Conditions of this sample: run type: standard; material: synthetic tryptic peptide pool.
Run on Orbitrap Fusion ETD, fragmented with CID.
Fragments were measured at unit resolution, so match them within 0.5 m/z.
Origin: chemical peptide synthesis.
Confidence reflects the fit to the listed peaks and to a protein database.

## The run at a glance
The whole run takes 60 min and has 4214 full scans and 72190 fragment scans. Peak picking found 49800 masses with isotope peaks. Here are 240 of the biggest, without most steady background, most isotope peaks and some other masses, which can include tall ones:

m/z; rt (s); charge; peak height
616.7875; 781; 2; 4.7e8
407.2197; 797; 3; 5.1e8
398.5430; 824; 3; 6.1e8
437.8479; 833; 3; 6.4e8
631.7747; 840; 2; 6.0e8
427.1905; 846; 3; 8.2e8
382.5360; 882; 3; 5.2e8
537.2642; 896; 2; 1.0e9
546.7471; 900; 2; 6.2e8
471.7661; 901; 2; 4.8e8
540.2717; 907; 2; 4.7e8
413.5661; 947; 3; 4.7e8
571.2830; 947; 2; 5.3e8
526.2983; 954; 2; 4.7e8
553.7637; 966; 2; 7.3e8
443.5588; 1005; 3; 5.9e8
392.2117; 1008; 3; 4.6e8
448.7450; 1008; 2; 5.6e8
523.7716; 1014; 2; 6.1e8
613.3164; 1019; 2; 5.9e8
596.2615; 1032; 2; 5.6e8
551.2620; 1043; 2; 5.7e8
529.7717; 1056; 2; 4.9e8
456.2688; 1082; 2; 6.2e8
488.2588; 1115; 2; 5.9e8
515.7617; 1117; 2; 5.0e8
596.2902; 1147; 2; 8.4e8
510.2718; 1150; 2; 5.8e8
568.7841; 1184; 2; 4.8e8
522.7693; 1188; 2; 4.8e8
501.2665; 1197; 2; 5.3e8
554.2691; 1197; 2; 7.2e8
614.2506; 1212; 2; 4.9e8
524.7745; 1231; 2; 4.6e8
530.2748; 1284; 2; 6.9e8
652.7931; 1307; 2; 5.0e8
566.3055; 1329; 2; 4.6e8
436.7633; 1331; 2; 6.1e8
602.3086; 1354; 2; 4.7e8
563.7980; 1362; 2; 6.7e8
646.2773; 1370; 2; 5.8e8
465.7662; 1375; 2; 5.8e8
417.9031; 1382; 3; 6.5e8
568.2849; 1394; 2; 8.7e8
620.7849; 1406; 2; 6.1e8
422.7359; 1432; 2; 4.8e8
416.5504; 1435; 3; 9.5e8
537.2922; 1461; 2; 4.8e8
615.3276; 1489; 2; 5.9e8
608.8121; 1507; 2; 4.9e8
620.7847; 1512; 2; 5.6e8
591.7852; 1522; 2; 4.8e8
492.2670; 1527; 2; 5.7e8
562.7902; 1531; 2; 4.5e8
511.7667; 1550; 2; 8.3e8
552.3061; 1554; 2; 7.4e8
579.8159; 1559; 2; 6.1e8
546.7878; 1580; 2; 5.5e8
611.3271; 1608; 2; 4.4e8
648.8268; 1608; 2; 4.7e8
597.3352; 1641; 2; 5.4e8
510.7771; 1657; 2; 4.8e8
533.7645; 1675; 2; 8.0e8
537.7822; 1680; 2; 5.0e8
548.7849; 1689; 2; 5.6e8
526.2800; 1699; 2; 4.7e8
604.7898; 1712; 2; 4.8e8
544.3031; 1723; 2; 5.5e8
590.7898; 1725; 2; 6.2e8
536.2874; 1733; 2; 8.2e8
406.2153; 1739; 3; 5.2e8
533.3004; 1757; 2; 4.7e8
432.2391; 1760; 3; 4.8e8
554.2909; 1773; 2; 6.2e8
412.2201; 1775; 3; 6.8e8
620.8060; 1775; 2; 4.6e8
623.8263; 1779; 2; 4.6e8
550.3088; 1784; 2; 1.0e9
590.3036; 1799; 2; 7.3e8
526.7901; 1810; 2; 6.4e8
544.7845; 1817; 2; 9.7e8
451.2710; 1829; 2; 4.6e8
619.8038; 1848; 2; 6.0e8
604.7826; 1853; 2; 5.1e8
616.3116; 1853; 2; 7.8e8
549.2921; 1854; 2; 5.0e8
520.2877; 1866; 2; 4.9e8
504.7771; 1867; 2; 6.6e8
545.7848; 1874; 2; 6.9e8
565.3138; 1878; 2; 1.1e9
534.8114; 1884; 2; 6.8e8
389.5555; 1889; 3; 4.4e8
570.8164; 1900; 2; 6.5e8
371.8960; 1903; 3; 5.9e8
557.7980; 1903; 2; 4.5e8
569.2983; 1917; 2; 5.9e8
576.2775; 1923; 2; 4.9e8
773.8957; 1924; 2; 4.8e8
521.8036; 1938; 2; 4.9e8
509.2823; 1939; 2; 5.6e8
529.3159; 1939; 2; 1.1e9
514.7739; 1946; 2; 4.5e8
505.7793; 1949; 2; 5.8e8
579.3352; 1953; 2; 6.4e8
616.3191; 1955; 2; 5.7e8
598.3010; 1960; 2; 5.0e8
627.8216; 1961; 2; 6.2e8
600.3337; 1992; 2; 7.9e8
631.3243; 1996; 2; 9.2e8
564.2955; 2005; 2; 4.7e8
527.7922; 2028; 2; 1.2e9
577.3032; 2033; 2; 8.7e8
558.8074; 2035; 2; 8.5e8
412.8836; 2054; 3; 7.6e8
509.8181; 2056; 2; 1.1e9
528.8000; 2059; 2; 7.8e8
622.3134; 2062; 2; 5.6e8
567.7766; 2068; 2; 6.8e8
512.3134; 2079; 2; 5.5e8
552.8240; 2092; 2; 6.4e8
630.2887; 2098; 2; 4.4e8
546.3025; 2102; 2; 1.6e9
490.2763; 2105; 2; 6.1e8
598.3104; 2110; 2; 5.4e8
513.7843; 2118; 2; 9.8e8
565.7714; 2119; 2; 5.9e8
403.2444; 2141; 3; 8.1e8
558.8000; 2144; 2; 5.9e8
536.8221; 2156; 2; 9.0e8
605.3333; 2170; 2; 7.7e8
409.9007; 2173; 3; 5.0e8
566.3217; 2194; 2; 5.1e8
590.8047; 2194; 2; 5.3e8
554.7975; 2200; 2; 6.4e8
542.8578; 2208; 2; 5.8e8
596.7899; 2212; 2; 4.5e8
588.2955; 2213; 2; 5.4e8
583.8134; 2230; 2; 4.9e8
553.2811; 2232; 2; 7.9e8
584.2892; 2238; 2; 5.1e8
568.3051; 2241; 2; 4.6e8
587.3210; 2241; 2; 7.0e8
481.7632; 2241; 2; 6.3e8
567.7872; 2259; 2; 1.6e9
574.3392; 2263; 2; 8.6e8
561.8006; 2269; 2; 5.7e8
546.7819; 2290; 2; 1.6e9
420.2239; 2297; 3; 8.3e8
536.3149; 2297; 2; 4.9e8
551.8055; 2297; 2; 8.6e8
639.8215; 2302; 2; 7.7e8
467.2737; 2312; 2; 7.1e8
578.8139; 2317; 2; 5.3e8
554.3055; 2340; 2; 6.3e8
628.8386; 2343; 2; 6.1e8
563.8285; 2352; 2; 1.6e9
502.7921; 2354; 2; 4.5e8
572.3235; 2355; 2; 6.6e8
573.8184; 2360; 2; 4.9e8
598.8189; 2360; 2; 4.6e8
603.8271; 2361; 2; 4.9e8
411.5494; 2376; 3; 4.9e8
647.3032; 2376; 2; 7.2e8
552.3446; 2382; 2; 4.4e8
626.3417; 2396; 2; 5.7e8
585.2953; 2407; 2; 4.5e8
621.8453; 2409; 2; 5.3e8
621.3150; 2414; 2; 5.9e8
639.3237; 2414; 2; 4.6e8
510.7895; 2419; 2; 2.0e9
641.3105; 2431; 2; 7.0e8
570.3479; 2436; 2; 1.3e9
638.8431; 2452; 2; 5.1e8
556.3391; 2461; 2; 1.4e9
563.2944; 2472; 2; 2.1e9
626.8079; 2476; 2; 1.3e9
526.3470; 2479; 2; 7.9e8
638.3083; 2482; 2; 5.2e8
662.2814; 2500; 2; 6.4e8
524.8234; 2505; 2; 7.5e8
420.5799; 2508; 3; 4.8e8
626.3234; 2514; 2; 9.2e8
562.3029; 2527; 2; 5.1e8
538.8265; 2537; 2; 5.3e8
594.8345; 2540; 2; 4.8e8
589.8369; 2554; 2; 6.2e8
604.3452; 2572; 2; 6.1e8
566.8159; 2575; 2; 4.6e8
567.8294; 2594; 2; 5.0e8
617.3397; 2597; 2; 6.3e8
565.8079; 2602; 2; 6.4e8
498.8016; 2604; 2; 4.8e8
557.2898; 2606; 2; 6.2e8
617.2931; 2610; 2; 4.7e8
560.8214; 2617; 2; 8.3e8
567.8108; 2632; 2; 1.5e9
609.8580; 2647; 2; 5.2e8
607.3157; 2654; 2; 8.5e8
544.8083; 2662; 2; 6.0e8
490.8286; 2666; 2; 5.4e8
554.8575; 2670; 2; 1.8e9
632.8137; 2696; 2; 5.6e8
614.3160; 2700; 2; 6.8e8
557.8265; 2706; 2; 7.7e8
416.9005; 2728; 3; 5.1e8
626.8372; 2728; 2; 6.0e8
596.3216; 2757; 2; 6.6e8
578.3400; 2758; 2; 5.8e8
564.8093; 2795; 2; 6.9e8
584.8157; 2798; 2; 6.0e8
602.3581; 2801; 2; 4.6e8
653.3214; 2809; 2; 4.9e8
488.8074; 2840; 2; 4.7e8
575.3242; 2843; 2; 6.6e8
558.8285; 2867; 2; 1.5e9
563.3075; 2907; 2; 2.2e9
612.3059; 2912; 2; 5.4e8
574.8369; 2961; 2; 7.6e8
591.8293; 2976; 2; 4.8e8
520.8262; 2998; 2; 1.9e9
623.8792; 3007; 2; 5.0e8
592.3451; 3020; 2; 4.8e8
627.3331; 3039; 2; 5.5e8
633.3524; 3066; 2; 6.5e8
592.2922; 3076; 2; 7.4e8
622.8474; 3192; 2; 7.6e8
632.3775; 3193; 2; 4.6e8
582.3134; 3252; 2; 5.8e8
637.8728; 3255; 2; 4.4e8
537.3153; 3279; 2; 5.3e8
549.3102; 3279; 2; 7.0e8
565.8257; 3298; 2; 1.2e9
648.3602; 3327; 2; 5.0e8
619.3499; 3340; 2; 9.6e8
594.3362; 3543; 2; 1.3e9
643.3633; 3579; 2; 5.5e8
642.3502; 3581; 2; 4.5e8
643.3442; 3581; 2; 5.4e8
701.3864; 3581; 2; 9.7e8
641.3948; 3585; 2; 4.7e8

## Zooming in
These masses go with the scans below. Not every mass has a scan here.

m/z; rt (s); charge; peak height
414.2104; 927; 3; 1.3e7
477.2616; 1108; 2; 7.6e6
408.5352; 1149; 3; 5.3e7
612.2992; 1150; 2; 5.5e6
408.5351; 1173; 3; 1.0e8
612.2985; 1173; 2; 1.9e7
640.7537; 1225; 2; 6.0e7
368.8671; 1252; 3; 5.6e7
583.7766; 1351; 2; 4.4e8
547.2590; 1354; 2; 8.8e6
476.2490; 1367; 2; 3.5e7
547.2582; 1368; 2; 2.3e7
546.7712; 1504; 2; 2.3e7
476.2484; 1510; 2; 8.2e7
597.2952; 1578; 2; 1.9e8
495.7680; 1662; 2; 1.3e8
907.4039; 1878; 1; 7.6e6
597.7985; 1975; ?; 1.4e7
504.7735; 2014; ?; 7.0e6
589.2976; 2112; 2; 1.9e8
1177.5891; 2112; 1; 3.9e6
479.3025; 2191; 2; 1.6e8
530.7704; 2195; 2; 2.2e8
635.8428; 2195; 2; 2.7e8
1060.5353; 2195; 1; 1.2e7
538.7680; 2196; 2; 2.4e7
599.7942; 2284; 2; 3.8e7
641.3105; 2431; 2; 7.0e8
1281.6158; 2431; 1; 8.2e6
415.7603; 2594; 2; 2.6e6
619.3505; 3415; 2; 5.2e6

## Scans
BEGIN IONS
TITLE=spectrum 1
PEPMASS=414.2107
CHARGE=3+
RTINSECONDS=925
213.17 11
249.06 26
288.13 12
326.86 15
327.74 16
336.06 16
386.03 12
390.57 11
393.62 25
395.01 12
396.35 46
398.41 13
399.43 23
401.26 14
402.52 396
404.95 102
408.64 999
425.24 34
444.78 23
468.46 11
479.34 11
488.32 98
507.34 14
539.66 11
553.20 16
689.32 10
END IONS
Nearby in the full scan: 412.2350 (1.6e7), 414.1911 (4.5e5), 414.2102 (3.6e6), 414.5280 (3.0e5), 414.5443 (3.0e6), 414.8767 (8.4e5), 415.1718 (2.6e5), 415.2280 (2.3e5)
Assignments: 488.32 [y8^2] | 425.24 [y3] | 249.06 [b2-NH3] | 444.78 [y7^2]
Proposed sequence: QHSSFTQHLR, probability 0.99

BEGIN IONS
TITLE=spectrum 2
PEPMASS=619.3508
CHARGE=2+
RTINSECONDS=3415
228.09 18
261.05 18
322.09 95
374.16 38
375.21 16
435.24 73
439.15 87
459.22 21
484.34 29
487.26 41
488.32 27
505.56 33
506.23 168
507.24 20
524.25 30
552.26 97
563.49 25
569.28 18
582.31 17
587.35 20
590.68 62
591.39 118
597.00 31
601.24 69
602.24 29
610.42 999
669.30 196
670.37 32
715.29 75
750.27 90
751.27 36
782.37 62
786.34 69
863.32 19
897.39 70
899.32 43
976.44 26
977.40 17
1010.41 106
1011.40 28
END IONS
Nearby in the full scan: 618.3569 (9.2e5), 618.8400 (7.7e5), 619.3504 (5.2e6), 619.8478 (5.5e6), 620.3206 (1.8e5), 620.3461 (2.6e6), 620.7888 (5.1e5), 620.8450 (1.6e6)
Assignments: 610.42 [prec-H2O^2] | 669.30 [y5] | 506.23 [y4] | 1010.41 [y8] | 552.26 [b5-NH3] | 322.09 [y2] | 439.15 [b4-NH3] | 715.29 [b6-NH3] | 435.24 [y3] | 897.39 [y7] | 786.34 [b7-NH3] | 782.37 [y6] | 899.32 [b8-NH3] | 670.37 [y5 13C] | 1011.40 [y8 13C] | 507.24 [y4 13C] | 228.09 [b2] | 569.28 [b5]
Proposed sequence: QVLDLYALFR, probability 0.99

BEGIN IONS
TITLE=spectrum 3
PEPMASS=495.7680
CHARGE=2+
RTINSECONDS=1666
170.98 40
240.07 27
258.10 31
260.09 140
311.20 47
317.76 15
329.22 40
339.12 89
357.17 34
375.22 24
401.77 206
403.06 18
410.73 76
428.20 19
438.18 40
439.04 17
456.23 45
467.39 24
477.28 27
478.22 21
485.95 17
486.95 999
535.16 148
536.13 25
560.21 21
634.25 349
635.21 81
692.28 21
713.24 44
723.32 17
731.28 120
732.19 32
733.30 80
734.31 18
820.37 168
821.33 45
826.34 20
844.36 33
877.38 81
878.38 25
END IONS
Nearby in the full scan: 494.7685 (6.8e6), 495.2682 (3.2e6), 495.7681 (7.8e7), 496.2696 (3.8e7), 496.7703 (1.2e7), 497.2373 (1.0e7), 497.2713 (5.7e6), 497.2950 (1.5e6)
Assignments: 486.95 [prec-H2O^2] | 634.25 [y5] | 401.77 [y7-H2O^2] | 820.37 [y7] | 535.16 [y4] | 260.09 [y2] | 731.28 [b7] | 339.12 [b4-H2O] | 877.38 [y8] | 635.21 [y5 13C] | 733.30 [y6] | 410.73 [y7^2] | 456.23 [b5] | 821.33 [y7 13C] | 713.24 [b7-H2O] | 438.18 [b5-H2O] | 170.98 [b2] | 329.22 [a4] | 844.36 [b8] | 732.19 [b7 13C] | 258.10 [b3] | 240.07 [b3-H2O] | 536.13 [y4 13C] | 878.38 [y8 13C] | 375.22 [y3] | 826.34 [b8-H2O] | 734.31 [y6 13C]
Proposed sequence: LGSVVC(cam)DIK, probability 0.99

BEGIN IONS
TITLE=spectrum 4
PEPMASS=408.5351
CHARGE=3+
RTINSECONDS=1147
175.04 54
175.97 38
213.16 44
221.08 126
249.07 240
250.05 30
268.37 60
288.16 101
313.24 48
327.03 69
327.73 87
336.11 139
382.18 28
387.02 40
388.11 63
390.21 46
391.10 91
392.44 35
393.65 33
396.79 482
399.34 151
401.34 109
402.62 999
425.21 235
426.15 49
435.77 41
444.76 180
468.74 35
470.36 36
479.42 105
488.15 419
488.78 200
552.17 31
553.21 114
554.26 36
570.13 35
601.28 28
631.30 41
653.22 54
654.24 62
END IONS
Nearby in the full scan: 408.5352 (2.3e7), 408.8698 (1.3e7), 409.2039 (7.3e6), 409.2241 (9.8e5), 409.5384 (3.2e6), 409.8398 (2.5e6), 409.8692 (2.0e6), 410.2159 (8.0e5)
Relative to scan 1, the neutral mass is about 17.03 Da lighter. The peaks in common include that scan's y3, y7^2 and y8^2.
Assignments: 402.62 [prec-H2O^3] | 488.15 [y8^2] | 249.07 [b2] | 425.21 [y3] | 444.76 [y7^2] | 336.11 [b3 or b6^2] | 221.08 [a2] | 553.21 [y4] | 401.34 [y6^2] | 479.42 [y8-H2O^2] | 288.16 [y2] | 391.10 [b7-H2O^2] | 175.04 [y1] | 653.22 [b6-H2O] | 426.15 [y3 13C] | 554.26 [y4 13C] | 468.74 [b8^2] | 570.13 [b5] | 552.17 [b5-H2O]
Proposed sequence: (pyro)-QHSSFTQHLR, probability 0.99

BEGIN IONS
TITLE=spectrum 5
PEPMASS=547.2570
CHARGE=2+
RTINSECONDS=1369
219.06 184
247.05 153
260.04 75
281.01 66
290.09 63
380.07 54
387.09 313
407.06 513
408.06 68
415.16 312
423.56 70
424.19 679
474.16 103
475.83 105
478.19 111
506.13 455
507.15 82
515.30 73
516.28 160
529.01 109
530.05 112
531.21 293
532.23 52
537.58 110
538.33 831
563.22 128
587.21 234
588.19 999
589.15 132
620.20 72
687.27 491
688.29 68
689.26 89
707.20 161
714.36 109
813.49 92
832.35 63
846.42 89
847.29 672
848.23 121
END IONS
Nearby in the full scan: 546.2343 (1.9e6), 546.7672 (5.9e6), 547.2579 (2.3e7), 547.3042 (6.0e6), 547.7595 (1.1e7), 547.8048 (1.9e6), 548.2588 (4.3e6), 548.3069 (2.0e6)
Assignments: 588.19 [y6] | 538.33 [prec-H2O^2] | 424.19 [y8^2] | 847.29 [y8] | 407.06 [b3] | 687.27 [y7] | 506.13 [b4] | 387.09 [y3] | 531.21 [y5] | 219.06 [a2] | 707.20 [b7] | 247.05 [b2] | 589.15 [y6 13C] | 563.22 [b5] | 848.23 [y8 13C] | 478.19 [a4] | 474.16 [y4] | 689.26 [b7-H2O] | 507.15 [b4 13C] | 620.20 [b6] | 688.29 [y7 13C] | 408.06 [b3 13C] | 290.09 [y2] | 532.23 [y5 13C]
Proposed sequence: FVC(cam)VGGSPN(deam)R, probability 0.98

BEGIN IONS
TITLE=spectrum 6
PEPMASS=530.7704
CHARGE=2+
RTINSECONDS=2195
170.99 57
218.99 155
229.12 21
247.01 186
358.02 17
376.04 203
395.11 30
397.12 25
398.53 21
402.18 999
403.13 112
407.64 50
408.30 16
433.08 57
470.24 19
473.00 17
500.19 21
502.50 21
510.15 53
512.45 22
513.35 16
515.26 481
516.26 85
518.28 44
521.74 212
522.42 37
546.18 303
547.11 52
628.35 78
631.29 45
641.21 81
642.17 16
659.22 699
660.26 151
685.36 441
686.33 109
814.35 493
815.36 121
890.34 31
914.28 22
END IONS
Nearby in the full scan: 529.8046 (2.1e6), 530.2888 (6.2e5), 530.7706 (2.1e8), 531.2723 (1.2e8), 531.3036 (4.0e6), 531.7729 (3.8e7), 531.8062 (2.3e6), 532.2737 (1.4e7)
Assignments: 402.18 [y4] | 659.22 [b6] | 814.35 [y8] | 515.26 [y5] | 685.36 [y7] | 546.18 [b5] | 521.74 [prec-H2O^2] | 376.04 [b3] | 247.01 [b2] | 218.99 [a2] | 660.26 [b6 13C] | 815.36 [y8 13C] | 403.13 [y4 13C] | 686.33 [y7 13C] | 516.26 [y5 13C] | 641.21 [b6-H2O] | 628.35 [y6] | 433.08 [b4] | 547.11 [b5 13C] | 407.64 [y8^2] | 631.29 [a6] | 914.28 [b9] | 229.12 [b2-H2O] | 358.02 [b3-H2O] | 642.17 [b6-H2O 13C]
Proposed sequence: DMEGLIPGTK, probability 0.99

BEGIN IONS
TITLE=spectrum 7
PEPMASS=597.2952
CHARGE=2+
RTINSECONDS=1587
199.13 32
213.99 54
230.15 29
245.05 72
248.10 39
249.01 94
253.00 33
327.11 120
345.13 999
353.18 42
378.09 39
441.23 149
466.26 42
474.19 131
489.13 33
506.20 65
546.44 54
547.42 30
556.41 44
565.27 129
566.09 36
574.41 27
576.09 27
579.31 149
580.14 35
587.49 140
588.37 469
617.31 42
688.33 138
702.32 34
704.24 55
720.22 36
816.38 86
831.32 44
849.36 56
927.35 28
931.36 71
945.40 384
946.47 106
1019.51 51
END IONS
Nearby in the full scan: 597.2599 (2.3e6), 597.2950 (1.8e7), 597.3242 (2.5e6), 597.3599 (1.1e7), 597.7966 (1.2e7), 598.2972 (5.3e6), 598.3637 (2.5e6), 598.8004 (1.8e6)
Assignments: 345.13 [y3] | 588.37 [prec-H2O^2] | 945.40 [y8] | 688.33 [y6] | 474.19 [y4] | 327.11 [y3-H2O] | 946.47 [y8 13C] | 249.01 [b2] | 816.38 [y7] | 506.20 [b4] | 849.36 [b7] | 1019.51 [b9] | 831.32 [b7-H2O] | 378.09 [b3] | 720.22 [b6] | 702.32 [b6-H2O] | 489.13 [b4-NH3] | 927.35 [y8-H2O]
Proposed sequence: TM(ox)EQTLEGLR, probability 0.99

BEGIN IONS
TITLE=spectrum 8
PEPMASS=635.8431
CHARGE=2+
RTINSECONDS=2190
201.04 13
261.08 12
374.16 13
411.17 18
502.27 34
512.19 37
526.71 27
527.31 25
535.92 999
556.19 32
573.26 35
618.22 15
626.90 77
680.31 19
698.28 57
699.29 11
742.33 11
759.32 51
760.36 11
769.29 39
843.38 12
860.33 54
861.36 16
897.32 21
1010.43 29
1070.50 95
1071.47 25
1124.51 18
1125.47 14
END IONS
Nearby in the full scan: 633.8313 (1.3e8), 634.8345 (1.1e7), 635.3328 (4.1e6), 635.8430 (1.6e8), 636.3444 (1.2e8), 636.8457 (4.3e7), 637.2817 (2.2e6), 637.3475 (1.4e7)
Assignments: 535.92 [y9^2] | 1070.50 [y9] | 626.90 [prec-H2O^2] | 698.28 [b6] | 860.33 [y7] | 759.32 [y6] | 769.29 [b7] | 512.19 [b5] | 573.26 [y5] | 502.27 [y4] | 556.19 [y5-NH3] | 1010.43 [b9] | 526.71 [y9-H2O^2] | 1071.47 [y9 13C] | 897.32 [b8] | 680.31 [b6-H2O] | 1124.51 [b10] | 411.17 [b4] | 861.36 [y7 13C] | 1125.47 [b10 13C] | 201.04 [b2] | 374.16 [y3] | 261.08 [y2] | 760.36 [y6 13C] | 699.29 [b6 13C]
Proposed sequence: AEPLTWAQLNK, probability 0.99

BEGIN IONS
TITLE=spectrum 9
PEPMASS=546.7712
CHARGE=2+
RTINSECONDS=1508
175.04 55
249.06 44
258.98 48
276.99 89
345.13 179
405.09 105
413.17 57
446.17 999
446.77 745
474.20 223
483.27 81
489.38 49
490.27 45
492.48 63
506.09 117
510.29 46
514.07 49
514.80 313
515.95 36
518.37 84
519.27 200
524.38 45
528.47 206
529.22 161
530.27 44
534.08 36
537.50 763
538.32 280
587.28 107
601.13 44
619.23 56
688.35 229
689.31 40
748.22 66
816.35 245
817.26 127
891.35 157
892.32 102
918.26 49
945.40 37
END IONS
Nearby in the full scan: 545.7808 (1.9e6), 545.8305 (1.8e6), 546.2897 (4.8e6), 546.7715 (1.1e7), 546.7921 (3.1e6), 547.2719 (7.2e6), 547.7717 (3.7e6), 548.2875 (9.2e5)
Compared with scan 7, this peptide measures about 101.05 Da lighter. The peaks in common include that scan's y3, y4, y6, y7 and y8. Shifted by that mass: scan 7's b3 to 276.99 (b2 here), b4 to 405.09 (b3 here), b6 to 619.23 (b5 here), b7 to 748.22 (b6 here), b9 to 918.26 (b8 here).
Assignments: 537.50 [prec-H2O^2] | 816.35 [y7] | 688.35 [y6] | 474.20 [y4] | 345.13 [y3] | 817.26 [y7 13C] | 506.09 [b4] | 587.28 [y5] | 405.09 [b3] | 276.99 [b2] | 748.22 [b6] | 619.23 [b5] | 175.04 [y1] | 918.26 [b8] | 258.98 [b2-H2O] | 249.06 [a2] | 601.13 [b5-H2O] | 689.31 [y6 13C] | 945.40 [y8]
Proposed sequence: M(ox)EQTLEGLR, probability 0.99

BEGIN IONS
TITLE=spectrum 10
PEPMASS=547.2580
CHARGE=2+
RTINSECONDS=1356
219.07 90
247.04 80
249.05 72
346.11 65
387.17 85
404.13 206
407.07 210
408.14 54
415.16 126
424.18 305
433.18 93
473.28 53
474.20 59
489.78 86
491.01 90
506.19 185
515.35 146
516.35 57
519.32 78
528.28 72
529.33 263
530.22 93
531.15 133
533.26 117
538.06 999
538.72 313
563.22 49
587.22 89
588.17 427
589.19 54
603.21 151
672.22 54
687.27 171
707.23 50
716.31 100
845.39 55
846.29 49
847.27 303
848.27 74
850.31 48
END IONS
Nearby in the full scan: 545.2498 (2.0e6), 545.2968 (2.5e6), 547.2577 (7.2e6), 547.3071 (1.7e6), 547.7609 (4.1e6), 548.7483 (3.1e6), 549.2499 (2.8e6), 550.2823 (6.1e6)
The same precursor as scan 5 and at about the same time. The peaks in common include scan 5's b7, y3, y4, y5, y6, y7, y8 and y8^2.
Assignments: 538.06 [prec-H2O^2] | 588.17 [y6] | 424.18 [y8^2] | 847.27 [y8] | 407.07 [b3] | 506.19 [b4] | 687.27 [y7] | 531.15 [y5] | 415.16 [y8-H2O^2] | 219.07 [a2] | 387.17 [y3] | 247.04 [b2] | 848.27 [y8 13C] | 474.20 [y4] | 408.14 [b3 13C] | 589.19 [y6 13C] | 707.23 [b7] | 563.22 [b5]
Proposed sequence: FVC(cam)VGGSPN(deam)R, probability 0.95

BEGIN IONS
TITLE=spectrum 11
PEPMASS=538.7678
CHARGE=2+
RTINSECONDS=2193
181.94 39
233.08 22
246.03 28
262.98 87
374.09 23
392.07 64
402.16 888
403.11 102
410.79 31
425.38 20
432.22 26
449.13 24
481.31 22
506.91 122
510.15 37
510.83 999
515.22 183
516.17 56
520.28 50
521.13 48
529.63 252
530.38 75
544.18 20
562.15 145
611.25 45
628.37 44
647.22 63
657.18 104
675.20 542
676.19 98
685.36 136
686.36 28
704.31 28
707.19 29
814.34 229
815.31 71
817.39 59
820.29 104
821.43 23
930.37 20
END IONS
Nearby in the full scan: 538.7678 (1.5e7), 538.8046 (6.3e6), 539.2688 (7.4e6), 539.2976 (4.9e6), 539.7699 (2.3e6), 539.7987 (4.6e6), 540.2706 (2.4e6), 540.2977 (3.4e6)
Relative to scan 6, the neutral mass is about 15.99 Da heavier. Shared peaks include scan 6's y4, y5, y6, y7 and y8. Shifted by that mass: scan 6's b2 to 262.98, b3 to 392.07, b4 to 449.13, b5 to 562.15, b6 to 675.20.
Assignments: 402.16 [y4] | 675.20 [b6] | 529.63 [prec-H2O^2] | 814.34 [y8] | 515.22 [y5] | 562.15 [b5] | 685.36 [y7] | 657.18 [b6-H2O] | 403.11 [y4 13C] | 676.19 [b6 13C] | 262.98 [b2] | 815.31 [y8 13C] | 392.07 [b3] | 647.22 [a6] | 516.17 [y5 13C] | 611.25 [y6-NH3] | 628.37 [y6] | 686.36 [y7 13C] | 449.13 [b4] | 374.09 [b3-H2O] | 481.31 [y9^2] | 930.37 [b9] | 544.18 [b5-H2O]
Proposed sequence: DM(ox)EGLIPGTK, probability 0.99

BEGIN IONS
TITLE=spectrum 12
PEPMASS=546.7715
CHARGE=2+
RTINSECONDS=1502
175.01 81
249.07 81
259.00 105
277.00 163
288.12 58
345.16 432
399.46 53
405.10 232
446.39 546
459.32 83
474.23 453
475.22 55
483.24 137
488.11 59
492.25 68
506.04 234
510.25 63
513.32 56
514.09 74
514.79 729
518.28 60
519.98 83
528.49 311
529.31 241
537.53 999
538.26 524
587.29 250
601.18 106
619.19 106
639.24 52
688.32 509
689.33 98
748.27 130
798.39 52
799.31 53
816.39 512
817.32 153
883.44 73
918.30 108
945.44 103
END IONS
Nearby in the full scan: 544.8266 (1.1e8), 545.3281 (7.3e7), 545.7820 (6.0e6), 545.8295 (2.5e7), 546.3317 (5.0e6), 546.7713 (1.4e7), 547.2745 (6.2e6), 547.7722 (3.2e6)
The same precursor as scan 9 and at about the same time. The peaks in common include that scan's b8, y1, y3, y4, y5, y6, y7 and y8.
Assignments: 537.53 [prec-H2O^2] | 816.39 [y7] | 688.32 [y6] | 474.23 [y4] | 345.16 [y3] | 587.29 [y5] | 506.04 [b4] | 405.10 [b3] | 277.00 [b2] | 817.32 [y7 13C] | 748.27 [b6] | 918.30 [b8] | 601.18 [b5-H2O] | 619.19 [b5] | 259.00 [b2-H2O] | 945.44 [y8] | 689.33 [y6 13C] | 175.01 [y1] | 249.07 [a2] | 488.11 [b4-H2O] | 288.12 [y2] | 475.22 [y4 13C] | 799.31 [y7-NH3] | 798.39 [y7-H2O]
Proposed sequence: M(ox)EQTLEGLR, probability 0.99

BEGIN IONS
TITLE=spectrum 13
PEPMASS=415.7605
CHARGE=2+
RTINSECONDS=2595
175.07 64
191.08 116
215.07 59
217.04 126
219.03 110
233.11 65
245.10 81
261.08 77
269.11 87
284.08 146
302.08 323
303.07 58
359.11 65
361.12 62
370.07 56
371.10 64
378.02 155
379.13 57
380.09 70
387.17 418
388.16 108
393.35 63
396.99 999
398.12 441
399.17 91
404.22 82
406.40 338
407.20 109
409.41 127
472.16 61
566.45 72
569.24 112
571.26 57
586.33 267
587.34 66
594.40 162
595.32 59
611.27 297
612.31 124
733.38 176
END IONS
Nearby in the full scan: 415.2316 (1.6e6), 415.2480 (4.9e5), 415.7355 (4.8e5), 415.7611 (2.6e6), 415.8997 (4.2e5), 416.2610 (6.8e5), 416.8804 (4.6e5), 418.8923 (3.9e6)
Assignments: no ion series assigned
Proposed sequence: unknown

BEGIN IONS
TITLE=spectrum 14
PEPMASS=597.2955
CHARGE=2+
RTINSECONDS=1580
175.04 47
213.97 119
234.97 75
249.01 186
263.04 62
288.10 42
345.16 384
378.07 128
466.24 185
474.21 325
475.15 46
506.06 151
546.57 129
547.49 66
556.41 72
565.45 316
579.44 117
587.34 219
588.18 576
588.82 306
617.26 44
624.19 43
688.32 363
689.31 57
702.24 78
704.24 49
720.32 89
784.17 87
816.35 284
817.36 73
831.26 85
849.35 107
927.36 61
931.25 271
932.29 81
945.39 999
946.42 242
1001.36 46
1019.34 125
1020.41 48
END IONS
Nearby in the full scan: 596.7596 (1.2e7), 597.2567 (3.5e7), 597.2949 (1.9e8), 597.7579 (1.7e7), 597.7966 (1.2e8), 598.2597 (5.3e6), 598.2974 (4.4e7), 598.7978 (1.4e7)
Same precursor as scan 7 and at about the same time. Shared peaks include that scan's b6, b7, b9, y3, y4, y6, y7 and y8.
Assignments: 945.39 [y8] | 588.18 [prec-H2O^2] | 345.16 [y3] | 688.32 [y6] | 474.21 [y4] | 816.35 [y7] | 946.42 [y8 13C] | 587.34 [y5] | 249.01 [b2] | 506.06 [b4] | 546.57 [y9^2] | 378.07 [b3] | 1019.34 [b9] | 849.35 [b7] | 720.32 [b6] | 831.26 [b7-H2O] | 702.24 [b6-H2O] | 817.36 [y7 13C] | 927.36 [y8-H2O] | 689.31 [y6 13C] | 1020.41 [b9 13C] | 175.04 [y1] | 475.15 [y4 13C] | 1001.36 [b9-H2O] | 288.10 [y2]
Proposed sequence: TM(ox)EQTLEGLR, probability 0.99

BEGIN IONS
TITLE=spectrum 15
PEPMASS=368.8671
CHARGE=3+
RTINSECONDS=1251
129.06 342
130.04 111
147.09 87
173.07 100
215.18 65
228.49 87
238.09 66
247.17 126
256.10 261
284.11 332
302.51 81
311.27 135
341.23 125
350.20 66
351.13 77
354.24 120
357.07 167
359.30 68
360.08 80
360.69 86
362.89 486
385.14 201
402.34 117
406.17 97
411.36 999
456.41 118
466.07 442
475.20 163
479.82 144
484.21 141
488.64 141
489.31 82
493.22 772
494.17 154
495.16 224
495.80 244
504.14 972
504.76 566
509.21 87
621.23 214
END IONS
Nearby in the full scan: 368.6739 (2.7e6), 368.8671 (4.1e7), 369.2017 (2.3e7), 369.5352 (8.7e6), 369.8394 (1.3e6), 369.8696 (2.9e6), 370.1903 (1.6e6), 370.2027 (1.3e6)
Assignments: 411.36 [y7^2] | 504.14 [y8^2] | 493.22 [y4] | 362.89 [prec-H2O^3] | 129.06 [y1-H2O] | 284.11 [b2] | 256.10 [a2] | 621.23 [y5] | 385.14 [b3] | 357.07 [a3] | 475.20 [y4-H2O] | 494.17 [y4 13C] | 479.82 [b8^2] | 484.21 [b4] | 311.27 [y5^2] | 247.17 [y4^2] | 341.23 [b6-H2O^2] | 406.17 [y3] | 147.09 [y1] | 360.69 [y6^2] | 238.09 [y4-H2O^2] | 350.20 [b6^2]
Proposed sequence: PWTVKSC(cam)VK, probability 0.99

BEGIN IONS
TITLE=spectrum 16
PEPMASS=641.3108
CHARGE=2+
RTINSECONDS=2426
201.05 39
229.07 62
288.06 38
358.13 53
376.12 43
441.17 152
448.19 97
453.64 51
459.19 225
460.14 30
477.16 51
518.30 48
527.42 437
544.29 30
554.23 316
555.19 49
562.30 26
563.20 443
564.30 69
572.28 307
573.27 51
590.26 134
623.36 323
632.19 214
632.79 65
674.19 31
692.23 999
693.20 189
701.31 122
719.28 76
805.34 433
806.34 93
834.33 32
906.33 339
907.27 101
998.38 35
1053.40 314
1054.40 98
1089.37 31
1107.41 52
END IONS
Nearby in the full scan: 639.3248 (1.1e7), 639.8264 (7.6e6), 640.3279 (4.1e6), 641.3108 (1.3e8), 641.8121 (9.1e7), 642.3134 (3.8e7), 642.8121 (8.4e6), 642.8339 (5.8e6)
Assignments: 692.23 [y5] | 563.20 [y4] | 527.42 [y8^2] | 805.34 [y6] | 906.33 [y7] | 1053.40 [y8] | 572.28 [b5-H2O] | 459.19 [b4-H2O] | 632.19 [prec-H2O^2] | 693.20 [y5 13C] | 590.26 [b5] | 701.31 [b6-H2O] | 907.27 [y7 13C] | 1054.40 [y8 13C] | 448.19 [y3] | 806.34 [y6 13C] | 719.28 [b6] | 564.30 [y4 13C] | 229.07 [b2] | 358.13 [b3-H2O] | 1107.41 [b9] | 453.64 [y7^2] | 477.16 [b4] | 518.30 [y8-H2O^2] | 376.12 [b3] | 201.05 [a2] | 288.06 [y2] | 834.33 [b7] | 674.19 [y5-H2O] | 1089.37 [b9-H2O] | 562.30 [a5]
Proposed sequence: EVFTLEDC(cam)LR, probability 0.99

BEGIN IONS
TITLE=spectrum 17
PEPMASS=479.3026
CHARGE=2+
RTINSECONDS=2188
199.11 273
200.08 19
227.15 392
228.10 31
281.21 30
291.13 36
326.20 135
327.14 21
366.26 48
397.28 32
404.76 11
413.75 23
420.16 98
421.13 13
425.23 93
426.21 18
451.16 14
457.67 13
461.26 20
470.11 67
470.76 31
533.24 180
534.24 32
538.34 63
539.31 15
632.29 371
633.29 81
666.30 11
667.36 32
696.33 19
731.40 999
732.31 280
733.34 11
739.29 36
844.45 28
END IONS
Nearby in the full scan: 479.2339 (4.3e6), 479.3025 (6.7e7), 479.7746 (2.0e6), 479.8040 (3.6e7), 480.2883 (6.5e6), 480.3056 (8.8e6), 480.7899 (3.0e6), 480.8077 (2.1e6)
Assignments: 731.40 [y7] | 227.15 [b2] | 632.29 [y6] | 732.31 [y7 13C] | 199.11 [a2] | 533.24 [y5] | 326.20 [b3] | 420.16 [y4] | 425.23 [b4] | 633.29 [y6 13C] | 538.34 [b5] | 366.26 [y7^2] | 291.13 [y3] | 534.24 [y5 13C] | 667.36 [b6] | 397.28 [a4] | 844.45 [y8] | 413.75 [y8-H2O^2] | 426.21 [b4 13C] | 539.31 [b5 13C] | 421.13 [y4 13C]
Proposed sequence: LIVVLESGK, probability 0.99

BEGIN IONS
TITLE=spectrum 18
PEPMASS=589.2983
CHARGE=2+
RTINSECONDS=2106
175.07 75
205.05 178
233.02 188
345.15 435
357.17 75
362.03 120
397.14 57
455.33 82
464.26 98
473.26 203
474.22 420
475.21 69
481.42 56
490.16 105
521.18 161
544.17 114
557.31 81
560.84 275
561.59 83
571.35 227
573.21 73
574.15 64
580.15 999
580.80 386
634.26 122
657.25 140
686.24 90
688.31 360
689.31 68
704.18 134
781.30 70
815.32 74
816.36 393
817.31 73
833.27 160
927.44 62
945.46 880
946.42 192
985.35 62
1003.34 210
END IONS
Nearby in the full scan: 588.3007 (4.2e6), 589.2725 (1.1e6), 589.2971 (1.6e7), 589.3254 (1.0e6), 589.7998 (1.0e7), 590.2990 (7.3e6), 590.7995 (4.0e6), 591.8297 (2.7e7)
Relative to scan 7, the neutral mass is about 15.99 Da lighter. Shared peaks include scan 7's y3, y4, y6, y7 and y8. Shifted by that mass: that scan's b2 to 233.02, b3 to 362.03, b4 to 490.16, b6 to 704.18, b7 to 833.27.
Assignments: 580.15 [prec-H2O^2] | 945.46 [y8] | 345.15 [y3] | 474.22 [y4] | 816.36 [y7] | 688.31 [y6] | 1003.34 [b9] | 473.26 [y8^2] | 946.42 [y8 13C] | 233.02 [b2] | 205.05 [a2] | 833.27 [b7] | 704.18 [b6] | 362.03 [b3] | 490.16 [b4] | 464.26 [y8-H2O^2] | 686.24 [b6-H2O] | 175.07 [y1] | 815.32 [b7-H2O] | 573.21 [b5-H2O] | 817.31 [y7 13C] | 475.21 [y4 13C] | 689.31 [y6 13C] | 985.35 [b9-H2O] | 927.44 [y8-H2O]
Proposed sequence: TMEQTLEGLR, probability 0.99

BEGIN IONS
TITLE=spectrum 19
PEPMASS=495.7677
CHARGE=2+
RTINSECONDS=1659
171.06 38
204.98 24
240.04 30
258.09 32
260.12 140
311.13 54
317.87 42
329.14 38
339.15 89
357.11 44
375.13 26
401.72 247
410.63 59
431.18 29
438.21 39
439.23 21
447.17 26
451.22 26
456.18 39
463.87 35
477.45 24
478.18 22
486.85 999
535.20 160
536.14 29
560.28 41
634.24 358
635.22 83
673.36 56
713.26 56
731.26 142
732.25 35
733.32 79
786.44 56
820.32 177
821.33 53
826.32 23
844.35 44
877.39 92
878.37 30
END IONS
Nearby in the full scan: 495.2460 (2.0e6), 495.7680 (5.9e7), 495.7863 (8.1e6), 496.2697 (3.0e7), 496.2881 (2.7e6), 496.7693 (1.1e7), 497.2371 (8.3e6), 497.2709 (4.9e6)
Same precursor as scan 3 and at about the same time. Shared peaks include that scan's y2, y3, y4, y5, y6, y7, y7^2 and y8.
Assignments: 486.85 [prec-H2O^2] | 634.24 [y5] | 401.72 [y7-H2O^2] | 820.32 [y7] | 535.20 [y4] | 731.26 [b7] | 260.12 [y2] | 877.39 [y8] | 339.15 [b4-H2O] | 635.22 [y5 13C] | 733.32 [y6] | 410.63 [y7^2] | 713.26 [b7-H2O] | 821.33 [y7 13C] | 844.35 [b8] | 438.21 [b5-H2O] | 456.18 [b5] | 329.14 [a4] | 171.06 [b2] | 732.25 [b7 13C] | 258.09 [b3] | 878.37 [y8 13C] | 240.04 [b3-H2O] | 536.14 [y4 13C] | 375.13 [y3] | 826.32 [b8-H2O]
Proposed sequence: LGSVVC(cam)DIK, probability 0.99

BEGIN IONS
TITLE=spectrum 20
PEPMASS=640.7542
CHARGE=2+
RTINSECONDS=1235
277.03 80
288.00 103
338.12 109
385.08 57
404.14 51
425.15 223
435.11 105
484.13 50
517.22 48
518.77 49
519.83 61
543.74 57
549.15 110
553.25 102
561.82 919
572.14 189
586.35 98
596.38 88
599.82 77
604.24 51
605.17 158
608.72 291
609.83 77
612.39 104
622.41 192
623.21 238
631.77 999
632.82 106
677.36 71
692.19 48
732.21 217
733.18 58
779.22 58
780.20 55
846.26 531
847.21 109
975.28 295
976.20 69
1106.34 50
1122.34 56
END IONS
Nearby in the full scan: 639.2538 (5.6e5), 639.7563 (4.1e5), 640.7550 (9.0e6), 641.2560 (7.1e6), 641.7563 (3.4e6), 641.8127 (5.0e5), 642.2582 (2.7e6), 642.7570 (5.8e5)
Assignments: 631.77 [prec-H2O^2] | 561.82 [y8^2] | 846.26 [y6] | 975.28 [y7] | 425.15 [y3] | 732.21 [y5] | 572.14 [y4] | 605.17 [y9^2] | 549.15 [b5] | 847.21 [y6 13C] | 338.12 [y2] | 435.11 [b4] | 288.00 [b3-H2O] | 596.38 [y9-H2O^2] | 976.20 [y7 13C] | 733.18 [y5 13C] | 1122.34 [y8] | 1106.34 [b9] | 692.19 [b6-NH3]
Proposed sequence: ASFENC(cam)M(ox)SYR, probability 0.99

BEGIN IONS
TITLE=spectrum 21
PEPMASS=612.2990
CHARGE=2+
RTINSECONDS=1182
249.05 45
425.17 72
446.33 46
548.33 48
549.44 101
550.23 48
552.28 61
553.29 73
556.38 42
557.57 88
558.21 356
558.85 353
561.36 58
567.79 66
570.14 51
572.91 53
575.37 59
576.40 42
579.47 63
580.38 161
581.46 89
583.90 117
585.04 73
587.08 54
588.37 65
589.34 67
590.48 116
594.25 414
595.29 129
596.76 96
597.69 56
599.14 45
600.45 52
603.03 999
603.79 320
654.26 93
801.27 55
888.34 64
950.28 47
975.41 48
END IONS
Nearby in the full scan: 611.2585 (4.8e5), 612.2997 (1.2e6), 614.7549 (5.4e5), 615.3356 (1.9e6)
Same neutral mass as scan 4, in a different charge state. Shared peaks include scan 4's b2, b5, y3 and y4.
Assignments: 603.03 [prec-H2O^2] | 654.26 [y5] | 553.29 [y4] | 425.17 [y3] | 888.34 [y7] | 552.28 [b5-H2O] | 801.27 [y6] | 570.14 [b5] | 975.41 [y8] | 249.05 [b2]
Proposed sequence: (pyro)-QHSSFTQHLR, probability 0.99

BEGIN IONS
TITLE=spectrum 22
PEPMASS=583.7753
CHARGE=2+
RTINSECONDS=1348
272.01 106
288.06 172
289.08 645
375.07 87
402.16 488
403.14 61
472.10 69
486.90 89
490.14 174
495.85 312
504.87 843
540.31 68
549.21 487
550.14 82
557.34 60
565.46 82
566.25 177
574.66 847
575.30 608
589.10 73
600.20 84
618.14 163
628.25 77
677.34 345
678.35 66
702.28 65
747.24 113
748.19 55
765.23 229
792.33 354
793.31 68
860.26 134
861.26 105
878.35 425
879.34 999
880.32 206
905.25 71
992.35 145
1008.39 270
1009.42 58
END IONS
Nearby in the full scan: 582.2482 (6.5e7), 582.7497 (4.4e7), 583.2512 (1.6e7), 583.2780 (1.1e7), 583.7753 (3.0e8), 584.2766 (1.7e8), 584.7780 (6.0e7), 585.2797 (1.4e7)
Assignments: 879.34 [y7] | 574.66 [prec-H2O^2] | 504.87 [y8^2] | 289.08 [y2] | 402.16 [y3] | 549.21 [y4] | 878.35 [b8] | 792.33 [y6] | 677.34 [y5] | 1008.39 [y8] | 765.23 [b7] | 880.32 [y7 13C] | 490.14 [b5] | 288.06 [b3] | 618.14 [b6] | 992.35 [b9] | 860.26 [b8-H2O] | 747.24 [b7-H2O] | 272.01 [y2-NH3] | 375.07 [b4] | 600.20 [b6-H2O] | 550.14 [y4 13C] | 472.10 [b5-H2O] | 793.31 [y6 13C] | 540.31 [y9^2] | 678.35 [y5 13C] | 403.14 [y3 13C] | 1009.42 [y8 13C]
Proposed sequence: SAESDQFINR, probability 0.99

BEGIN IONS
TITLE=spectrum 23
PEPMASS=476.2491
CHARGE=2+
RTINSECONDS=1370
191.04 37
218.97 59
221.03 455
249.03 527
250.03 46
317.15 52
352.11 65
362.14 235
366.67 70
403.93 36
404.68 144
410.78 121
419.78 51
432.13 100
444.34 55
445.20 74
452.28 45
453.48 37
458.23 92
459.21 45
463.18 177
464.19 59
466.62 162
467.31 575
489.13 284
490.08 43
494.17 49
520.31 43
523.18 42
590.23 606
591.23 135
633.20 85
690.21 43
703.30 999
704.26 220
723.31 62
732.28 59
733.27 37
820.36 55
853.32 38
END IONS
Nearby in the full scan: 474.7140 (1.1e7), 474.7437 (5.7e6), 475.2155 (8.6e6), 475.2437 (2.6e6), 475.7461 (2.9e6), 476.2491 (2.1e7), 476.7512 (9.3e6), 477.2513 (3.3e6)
Assignments: 703.30 [y7] | 590.23 [y6] | 467.31 [prec-H2O^2] | 249.03 [b2] | 221.03 [a2] | 489.13 [y5] | 362.14 [b3] | 704.26 [y7 13C] | 463.18 [b4] | 591.23 [y6 13C] | 432.13 [y4] | 445.20 [b4-H2O] | 352.11 [y7^2] | 464.19 [b4 13C] | 520.31 [b5] | 490.08 [y5 13C]
Proposed sequence: FTITGGAER, probability 0.95

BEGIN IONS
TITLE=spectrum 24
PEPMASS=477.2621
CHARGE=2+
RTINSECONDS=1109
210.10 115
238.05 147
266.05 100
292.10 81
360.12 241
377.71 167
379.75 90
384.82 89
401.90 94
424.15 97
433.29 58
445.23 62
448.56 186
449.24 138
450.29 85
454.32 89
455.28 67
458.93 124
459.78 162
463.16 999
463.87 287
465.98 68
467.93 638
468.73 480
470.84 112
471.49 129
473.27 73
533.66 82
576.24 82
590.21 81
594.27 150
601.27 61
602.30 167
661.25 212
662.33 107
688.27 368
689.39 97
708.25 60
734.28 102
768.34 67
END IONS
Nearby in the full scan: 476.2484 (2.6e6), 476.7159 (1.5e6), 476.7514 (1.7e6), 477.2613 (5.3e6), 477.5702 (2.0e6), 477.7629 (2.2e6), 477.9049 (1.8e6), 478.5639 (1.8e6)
Assignments: no ion series assigned
Proposed sequence: not identified

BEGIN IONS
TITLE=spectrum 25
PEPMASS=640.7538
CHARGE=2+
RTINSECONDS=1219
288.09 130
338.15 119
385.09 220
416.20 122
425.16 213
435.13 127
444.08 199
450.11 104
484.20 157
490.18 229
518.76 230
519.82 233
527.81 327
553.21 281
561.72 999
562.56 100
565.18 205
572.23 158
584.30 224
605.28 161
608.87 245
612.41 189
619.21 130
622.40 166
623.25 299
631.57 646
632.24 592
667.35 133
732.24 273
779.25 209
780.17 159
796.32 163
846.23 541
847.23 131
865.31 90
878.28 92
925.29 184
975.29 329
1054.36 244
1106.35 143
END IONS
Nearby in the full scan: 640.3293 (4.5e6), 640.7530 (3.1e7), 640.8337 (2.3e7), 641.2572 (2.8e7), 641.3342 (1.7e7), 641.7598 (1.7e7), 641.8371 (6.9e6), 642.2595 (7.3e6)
The same precursor as scan 20 and at about the same time. The peaks in common include that scan's y2, y3, y4, y5, y6, y7, y8^2 and y9^2.
Assignments: 561.72 [y8^2] | 631.57 [prec-H2O^2] | 846.23 [y6] | 975.29 [y7] | 732.24 [y5] | 425.16 [y3] | 925.29 [b8-H2O] | 605.28 [y9^2] | 572.23 [y4] | 1106.35 [b9] | 847.23 [y6 13C] | 288.09 [b3-H2O] | 435.13 [b4] | 338.15 [y2]
Proposed sequence: ASFENC(cam)M(ox)SYR, probability 0.99

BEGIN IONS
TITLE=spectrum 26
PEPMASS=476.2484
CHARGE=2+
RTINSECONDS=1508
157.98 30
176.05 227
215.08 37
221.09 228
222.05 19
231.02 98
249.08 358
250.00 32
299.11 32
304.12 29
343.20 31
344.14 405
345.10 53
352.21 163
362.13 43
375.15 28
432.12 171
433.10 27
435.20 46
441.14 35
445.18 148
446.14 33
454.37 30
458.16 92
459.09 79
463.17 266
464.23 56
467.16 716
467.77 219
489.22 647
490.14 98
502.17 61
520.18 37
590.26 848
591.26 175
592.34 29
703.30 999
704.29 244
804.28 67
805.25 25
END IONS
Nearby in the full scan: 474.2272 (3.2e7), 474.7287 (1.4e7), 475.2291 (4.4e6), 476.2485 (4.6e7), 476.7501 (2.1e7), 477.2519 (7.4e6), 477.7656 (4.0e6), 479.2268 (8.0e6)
The same precursor as scan 23, but 2 min later. Recurring here: that scan's b3, b4, b5, y4, y5, y6, y7 and y7^2.
Assignments: 703.30 [y7] | 590.26 [y6] | 467.16 [prec-H2O^2] | 489.22 [y5] | 344.14 [b3-H2O] | 249.08 [b2] | 463.17 [b4] | 704.29 [y7 13C] | 221.09 [a2] | 591.26 [y6 13C] | 432.12 [y4] | 352.21 [y7^2] | 445.18 [b4-H2O] | 231.02 [b2-H2O] | 490.14 [y5 13C] | 804.28 [y8] | 502.17 [b5-H2O] | 464.23 [b4 13C] | 435.20 [a4] | 362.13 [b3] | 520.18 [b5] | 446.14 [b4-H2O 13C] | 157.98 [y1-NH3] | 304.12 [y2] | 375.15 [y3] | 433.10 [y4 13C] | 805.25 [y8 13C]
Proposed sequence: FTITGGAER, probability 0.99

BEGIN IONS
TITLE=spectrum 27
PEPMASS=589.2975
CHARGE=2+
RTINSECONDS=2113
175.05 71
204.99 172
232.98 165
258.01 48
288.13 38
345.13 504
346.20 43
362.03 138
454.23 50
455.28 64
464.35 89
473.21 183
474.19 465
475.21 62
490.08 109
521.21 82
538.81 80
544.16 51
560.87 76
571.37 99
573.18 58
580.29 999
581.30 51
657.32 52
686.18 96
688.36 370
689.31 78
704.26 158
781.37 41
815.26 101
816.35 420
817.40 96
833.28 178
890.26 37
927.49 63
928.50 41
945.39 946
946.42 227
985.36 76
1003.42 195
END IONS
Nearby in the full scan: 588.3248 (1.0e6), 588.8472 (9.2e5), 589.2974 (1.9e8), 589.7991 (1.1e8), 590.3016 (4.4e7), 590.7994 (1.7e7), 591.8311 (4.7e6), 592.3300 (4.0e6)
Same precursor as scan 18 and at about the same time. Shared peaks include that scan's b7, b9, y1, y3, y4, y6, y7 and y8.
Assignments: 580.29 [prec-H2O^2] | 945.39 [y8] | 345.13 [y3] | 474.19 [y4] | 816.35 [y7] | 688.36 [y6] | 946.42 [y8 13C] | 1003.42 [b9] | 473.21 [y8^2 or b4-NH3] | 833.28 [b7] | 204.99 [a2] | 232.98 [b2] | 704.26 [b6] | 362.03 [b3] | 490.08 [b4] | 815.26 [b7-H2O] | 686.18 [b6-H2O] | 817.40 [y7 13C] | 464.35 [y8-H2O^2] | 538.81 [y9^2] | 689.31 [y6 13C] | 985.36 [b9-H2O] | 175.05 [y1] | 927.49 [y8-H2O] | 475.21 [y4 13C] | 573.18 [b5-H2O] | 928.50 [y8-H2O 13C] | 288.13 [y2] | 890.26 [b8]
Proposed sequence: TMEQTLEGLR, probability 0.99

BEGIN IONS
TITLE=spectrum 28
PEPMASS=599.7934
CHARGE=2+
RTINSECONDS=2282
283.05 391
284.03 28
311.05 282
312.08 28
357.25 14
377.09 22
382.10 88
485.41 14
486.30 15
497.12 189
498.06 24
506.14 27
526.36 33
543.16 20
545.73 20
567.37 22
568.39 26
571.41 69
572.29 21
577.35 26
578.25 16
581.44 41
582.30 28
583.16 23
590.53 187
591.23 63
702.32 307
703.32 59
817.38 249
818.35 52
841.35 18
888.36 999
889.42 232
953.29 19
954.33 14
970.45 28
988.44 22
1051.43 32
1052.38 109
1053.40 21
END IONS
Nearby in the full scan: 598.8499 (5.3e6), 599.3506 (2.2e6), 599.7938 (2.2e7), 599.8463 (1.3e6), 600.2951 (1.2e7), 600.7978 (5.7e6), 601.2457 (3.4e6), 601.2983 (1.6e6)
Assignments: 888.36 [y8] | 283.05 [a2] | 702.32 [y6] | 311.05 [b2] | 817.38 [y7] | 889.42 [y8 13C] | 497.12 [b4] | 590.53 [prec-H2O^2] | 1052.38 [b9] | 382.10 [b3] | 703.32 [y6 13C] | 818.35 [y7 13C] | 526.36 [y9^2] | 1051.43 [y9] | 506.14 [y4] | 498.06 [b4 13C] | 377.09 [y3] | 1053.40 [b9 13C] | 953.29 [b8] | 954.33 [b8 13C]
Proposed sequence: FYADPVEMVK, probability 0.99

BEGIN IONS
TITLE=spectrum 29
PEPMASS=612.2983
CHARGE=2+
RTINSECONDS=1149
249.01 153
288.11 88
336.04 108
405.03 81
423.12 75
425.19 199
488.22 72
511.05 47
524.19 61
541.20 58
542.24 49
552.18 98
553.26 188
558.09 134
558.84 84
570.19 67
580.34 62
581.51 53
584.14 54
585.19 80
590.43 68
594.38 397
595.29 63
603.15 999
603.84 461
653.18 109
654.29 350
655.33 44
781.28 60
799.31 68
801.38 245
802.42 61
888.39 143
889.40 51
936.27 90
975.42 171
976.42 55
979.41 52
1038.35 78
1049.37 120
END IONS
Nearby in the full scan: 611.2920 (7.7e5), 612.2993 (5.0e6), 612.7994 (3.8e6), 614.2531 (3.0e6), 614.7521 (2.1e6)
Same precursor as scan 21. Shared peaks include that scan's b2, b5, y3, y4, y5, y6, y7 and y8.
Assignments: 603.15 [prec-H2O^2] | 654.29 [y5] | 801.38 [y6] | 425.19 [y3] | 553.26 [y4] | 975.42 [y8] | 249.01 [b2] | 888.39 [y7] | 1049.37 [b9] | 653.18 [b6-H2O] | 336.04 [b3] | 552.18 [b5-H2O] | 936.27 [b8] | 288.11 [y2] | 405.03 [b4-H2O] | 423.12 [b4] | 488.22 [y8^2] | 799.31 [b7] | 570.19 [b5] | 802.42 [y6 13C] | 781.28 [b7-H2O] | 976.42 [y8 13C] | 889.40 [y7 13C] | 655.33 [y5 13C]
Proposed sequence: (pyro)-QHSSFTQHLR, probability 0.99

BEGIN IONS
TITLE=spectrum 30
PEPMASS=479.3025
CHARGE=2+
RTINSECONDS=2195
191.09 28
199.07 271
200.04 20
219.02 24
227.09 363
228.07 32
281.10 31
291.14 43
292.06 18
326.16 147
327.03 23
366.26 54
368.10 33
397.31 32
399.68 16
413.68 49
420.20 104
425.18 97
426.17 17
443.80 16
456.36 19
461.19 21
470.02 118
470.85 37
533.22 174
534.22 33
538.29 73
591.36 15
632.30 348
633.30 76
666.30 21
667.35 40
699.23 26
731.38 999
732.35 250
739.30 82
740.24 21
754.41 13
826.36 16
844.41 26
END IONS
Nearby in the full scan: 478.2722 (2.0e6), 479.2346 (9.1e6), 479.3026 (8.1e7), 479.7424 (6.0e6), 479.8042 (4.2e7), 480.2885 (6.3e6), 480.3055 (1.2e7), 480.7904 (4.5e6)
The same precursor as scan 17 and at about the same time. Recurring here: that scan's b6, y3, y4, y5, y6, y7, y7^2 and y8.
Assignments: 731.38 [y7] | 227.09 [b2] | 632.30 [y6] | 199.07 [a2] | 732.35 [y7 13C] | 533.22 [y5] | 326.16 [b3] | 470.02 [prec-H2O^2] | 420.20 [y4] | 425.18 [b4] | 633.30 [y6 13C] | 538.29 [b5] | 366.26 [y7^2] | 413.68 [y8-H2O^2] | 291.14 [y3] | 667.35 [b6] | 534.22 [y5 13C] | 397.31 [a4] | 844.41 [y8] | 426.17 [b4 13C] | 754.41 [b7]
Proposed sequence: LIVVLESGK, probability 0.99

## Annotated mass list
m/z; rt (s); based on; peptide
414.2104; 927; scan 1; QHSSFTQHLR
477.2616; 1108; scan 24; unknown
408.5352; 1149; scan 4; (pyro)-QHSSFTQHLR
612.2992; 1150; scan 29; (pyro)-QHSSFTQHLR
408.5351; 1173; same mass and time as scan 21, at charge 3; (pyro)-QHSSFTQHLR
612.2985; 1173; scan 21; (pyro)-QHSSFTQHLR
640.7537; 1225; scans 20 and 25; ASFENC(cam)M(ox)SYR
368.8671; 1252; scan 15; PWTVKSC(cam)VK
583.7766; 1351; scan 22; SAESDQFINR
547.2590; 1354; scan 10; FVC(cam)VGGSPN(deam)R
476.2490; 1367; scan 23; FTITGGAER
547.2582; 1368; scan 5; FVC(cam)VGGSPN(deam)R
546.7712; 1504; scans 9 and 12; M(ox)EQTLEGLR
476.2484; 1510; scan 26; FTITGGAER
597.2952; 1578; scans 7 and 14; TM(ox)EQTLEGLR
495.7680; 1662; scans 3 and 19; LGSVVC(cam)DIK
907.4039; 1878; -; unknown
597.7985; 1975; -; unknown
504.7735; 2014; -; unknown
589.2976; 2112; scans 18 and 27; TMEQTLEGLR
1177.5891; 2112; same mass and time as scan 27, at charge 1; TMEQTLEGLR
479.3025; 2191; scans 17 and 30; LIVVLESGK
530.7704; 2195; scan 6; DMEGLIPGTK
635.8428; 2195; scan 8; AEPLTWAQLNK
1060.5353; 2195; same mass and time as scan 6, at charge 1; DMEGLIPGTK
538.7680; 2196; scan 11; DM(ox)EGLIPGTK
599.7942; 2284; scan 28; FYADPVEMVK
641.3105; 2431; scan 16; EVFTLEDC(cam)LR
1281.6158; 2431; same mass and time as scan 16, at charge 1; EVFTLEDC(cam)LR
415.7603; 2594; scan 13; unknown
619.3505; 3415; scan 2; QVLDLYALFR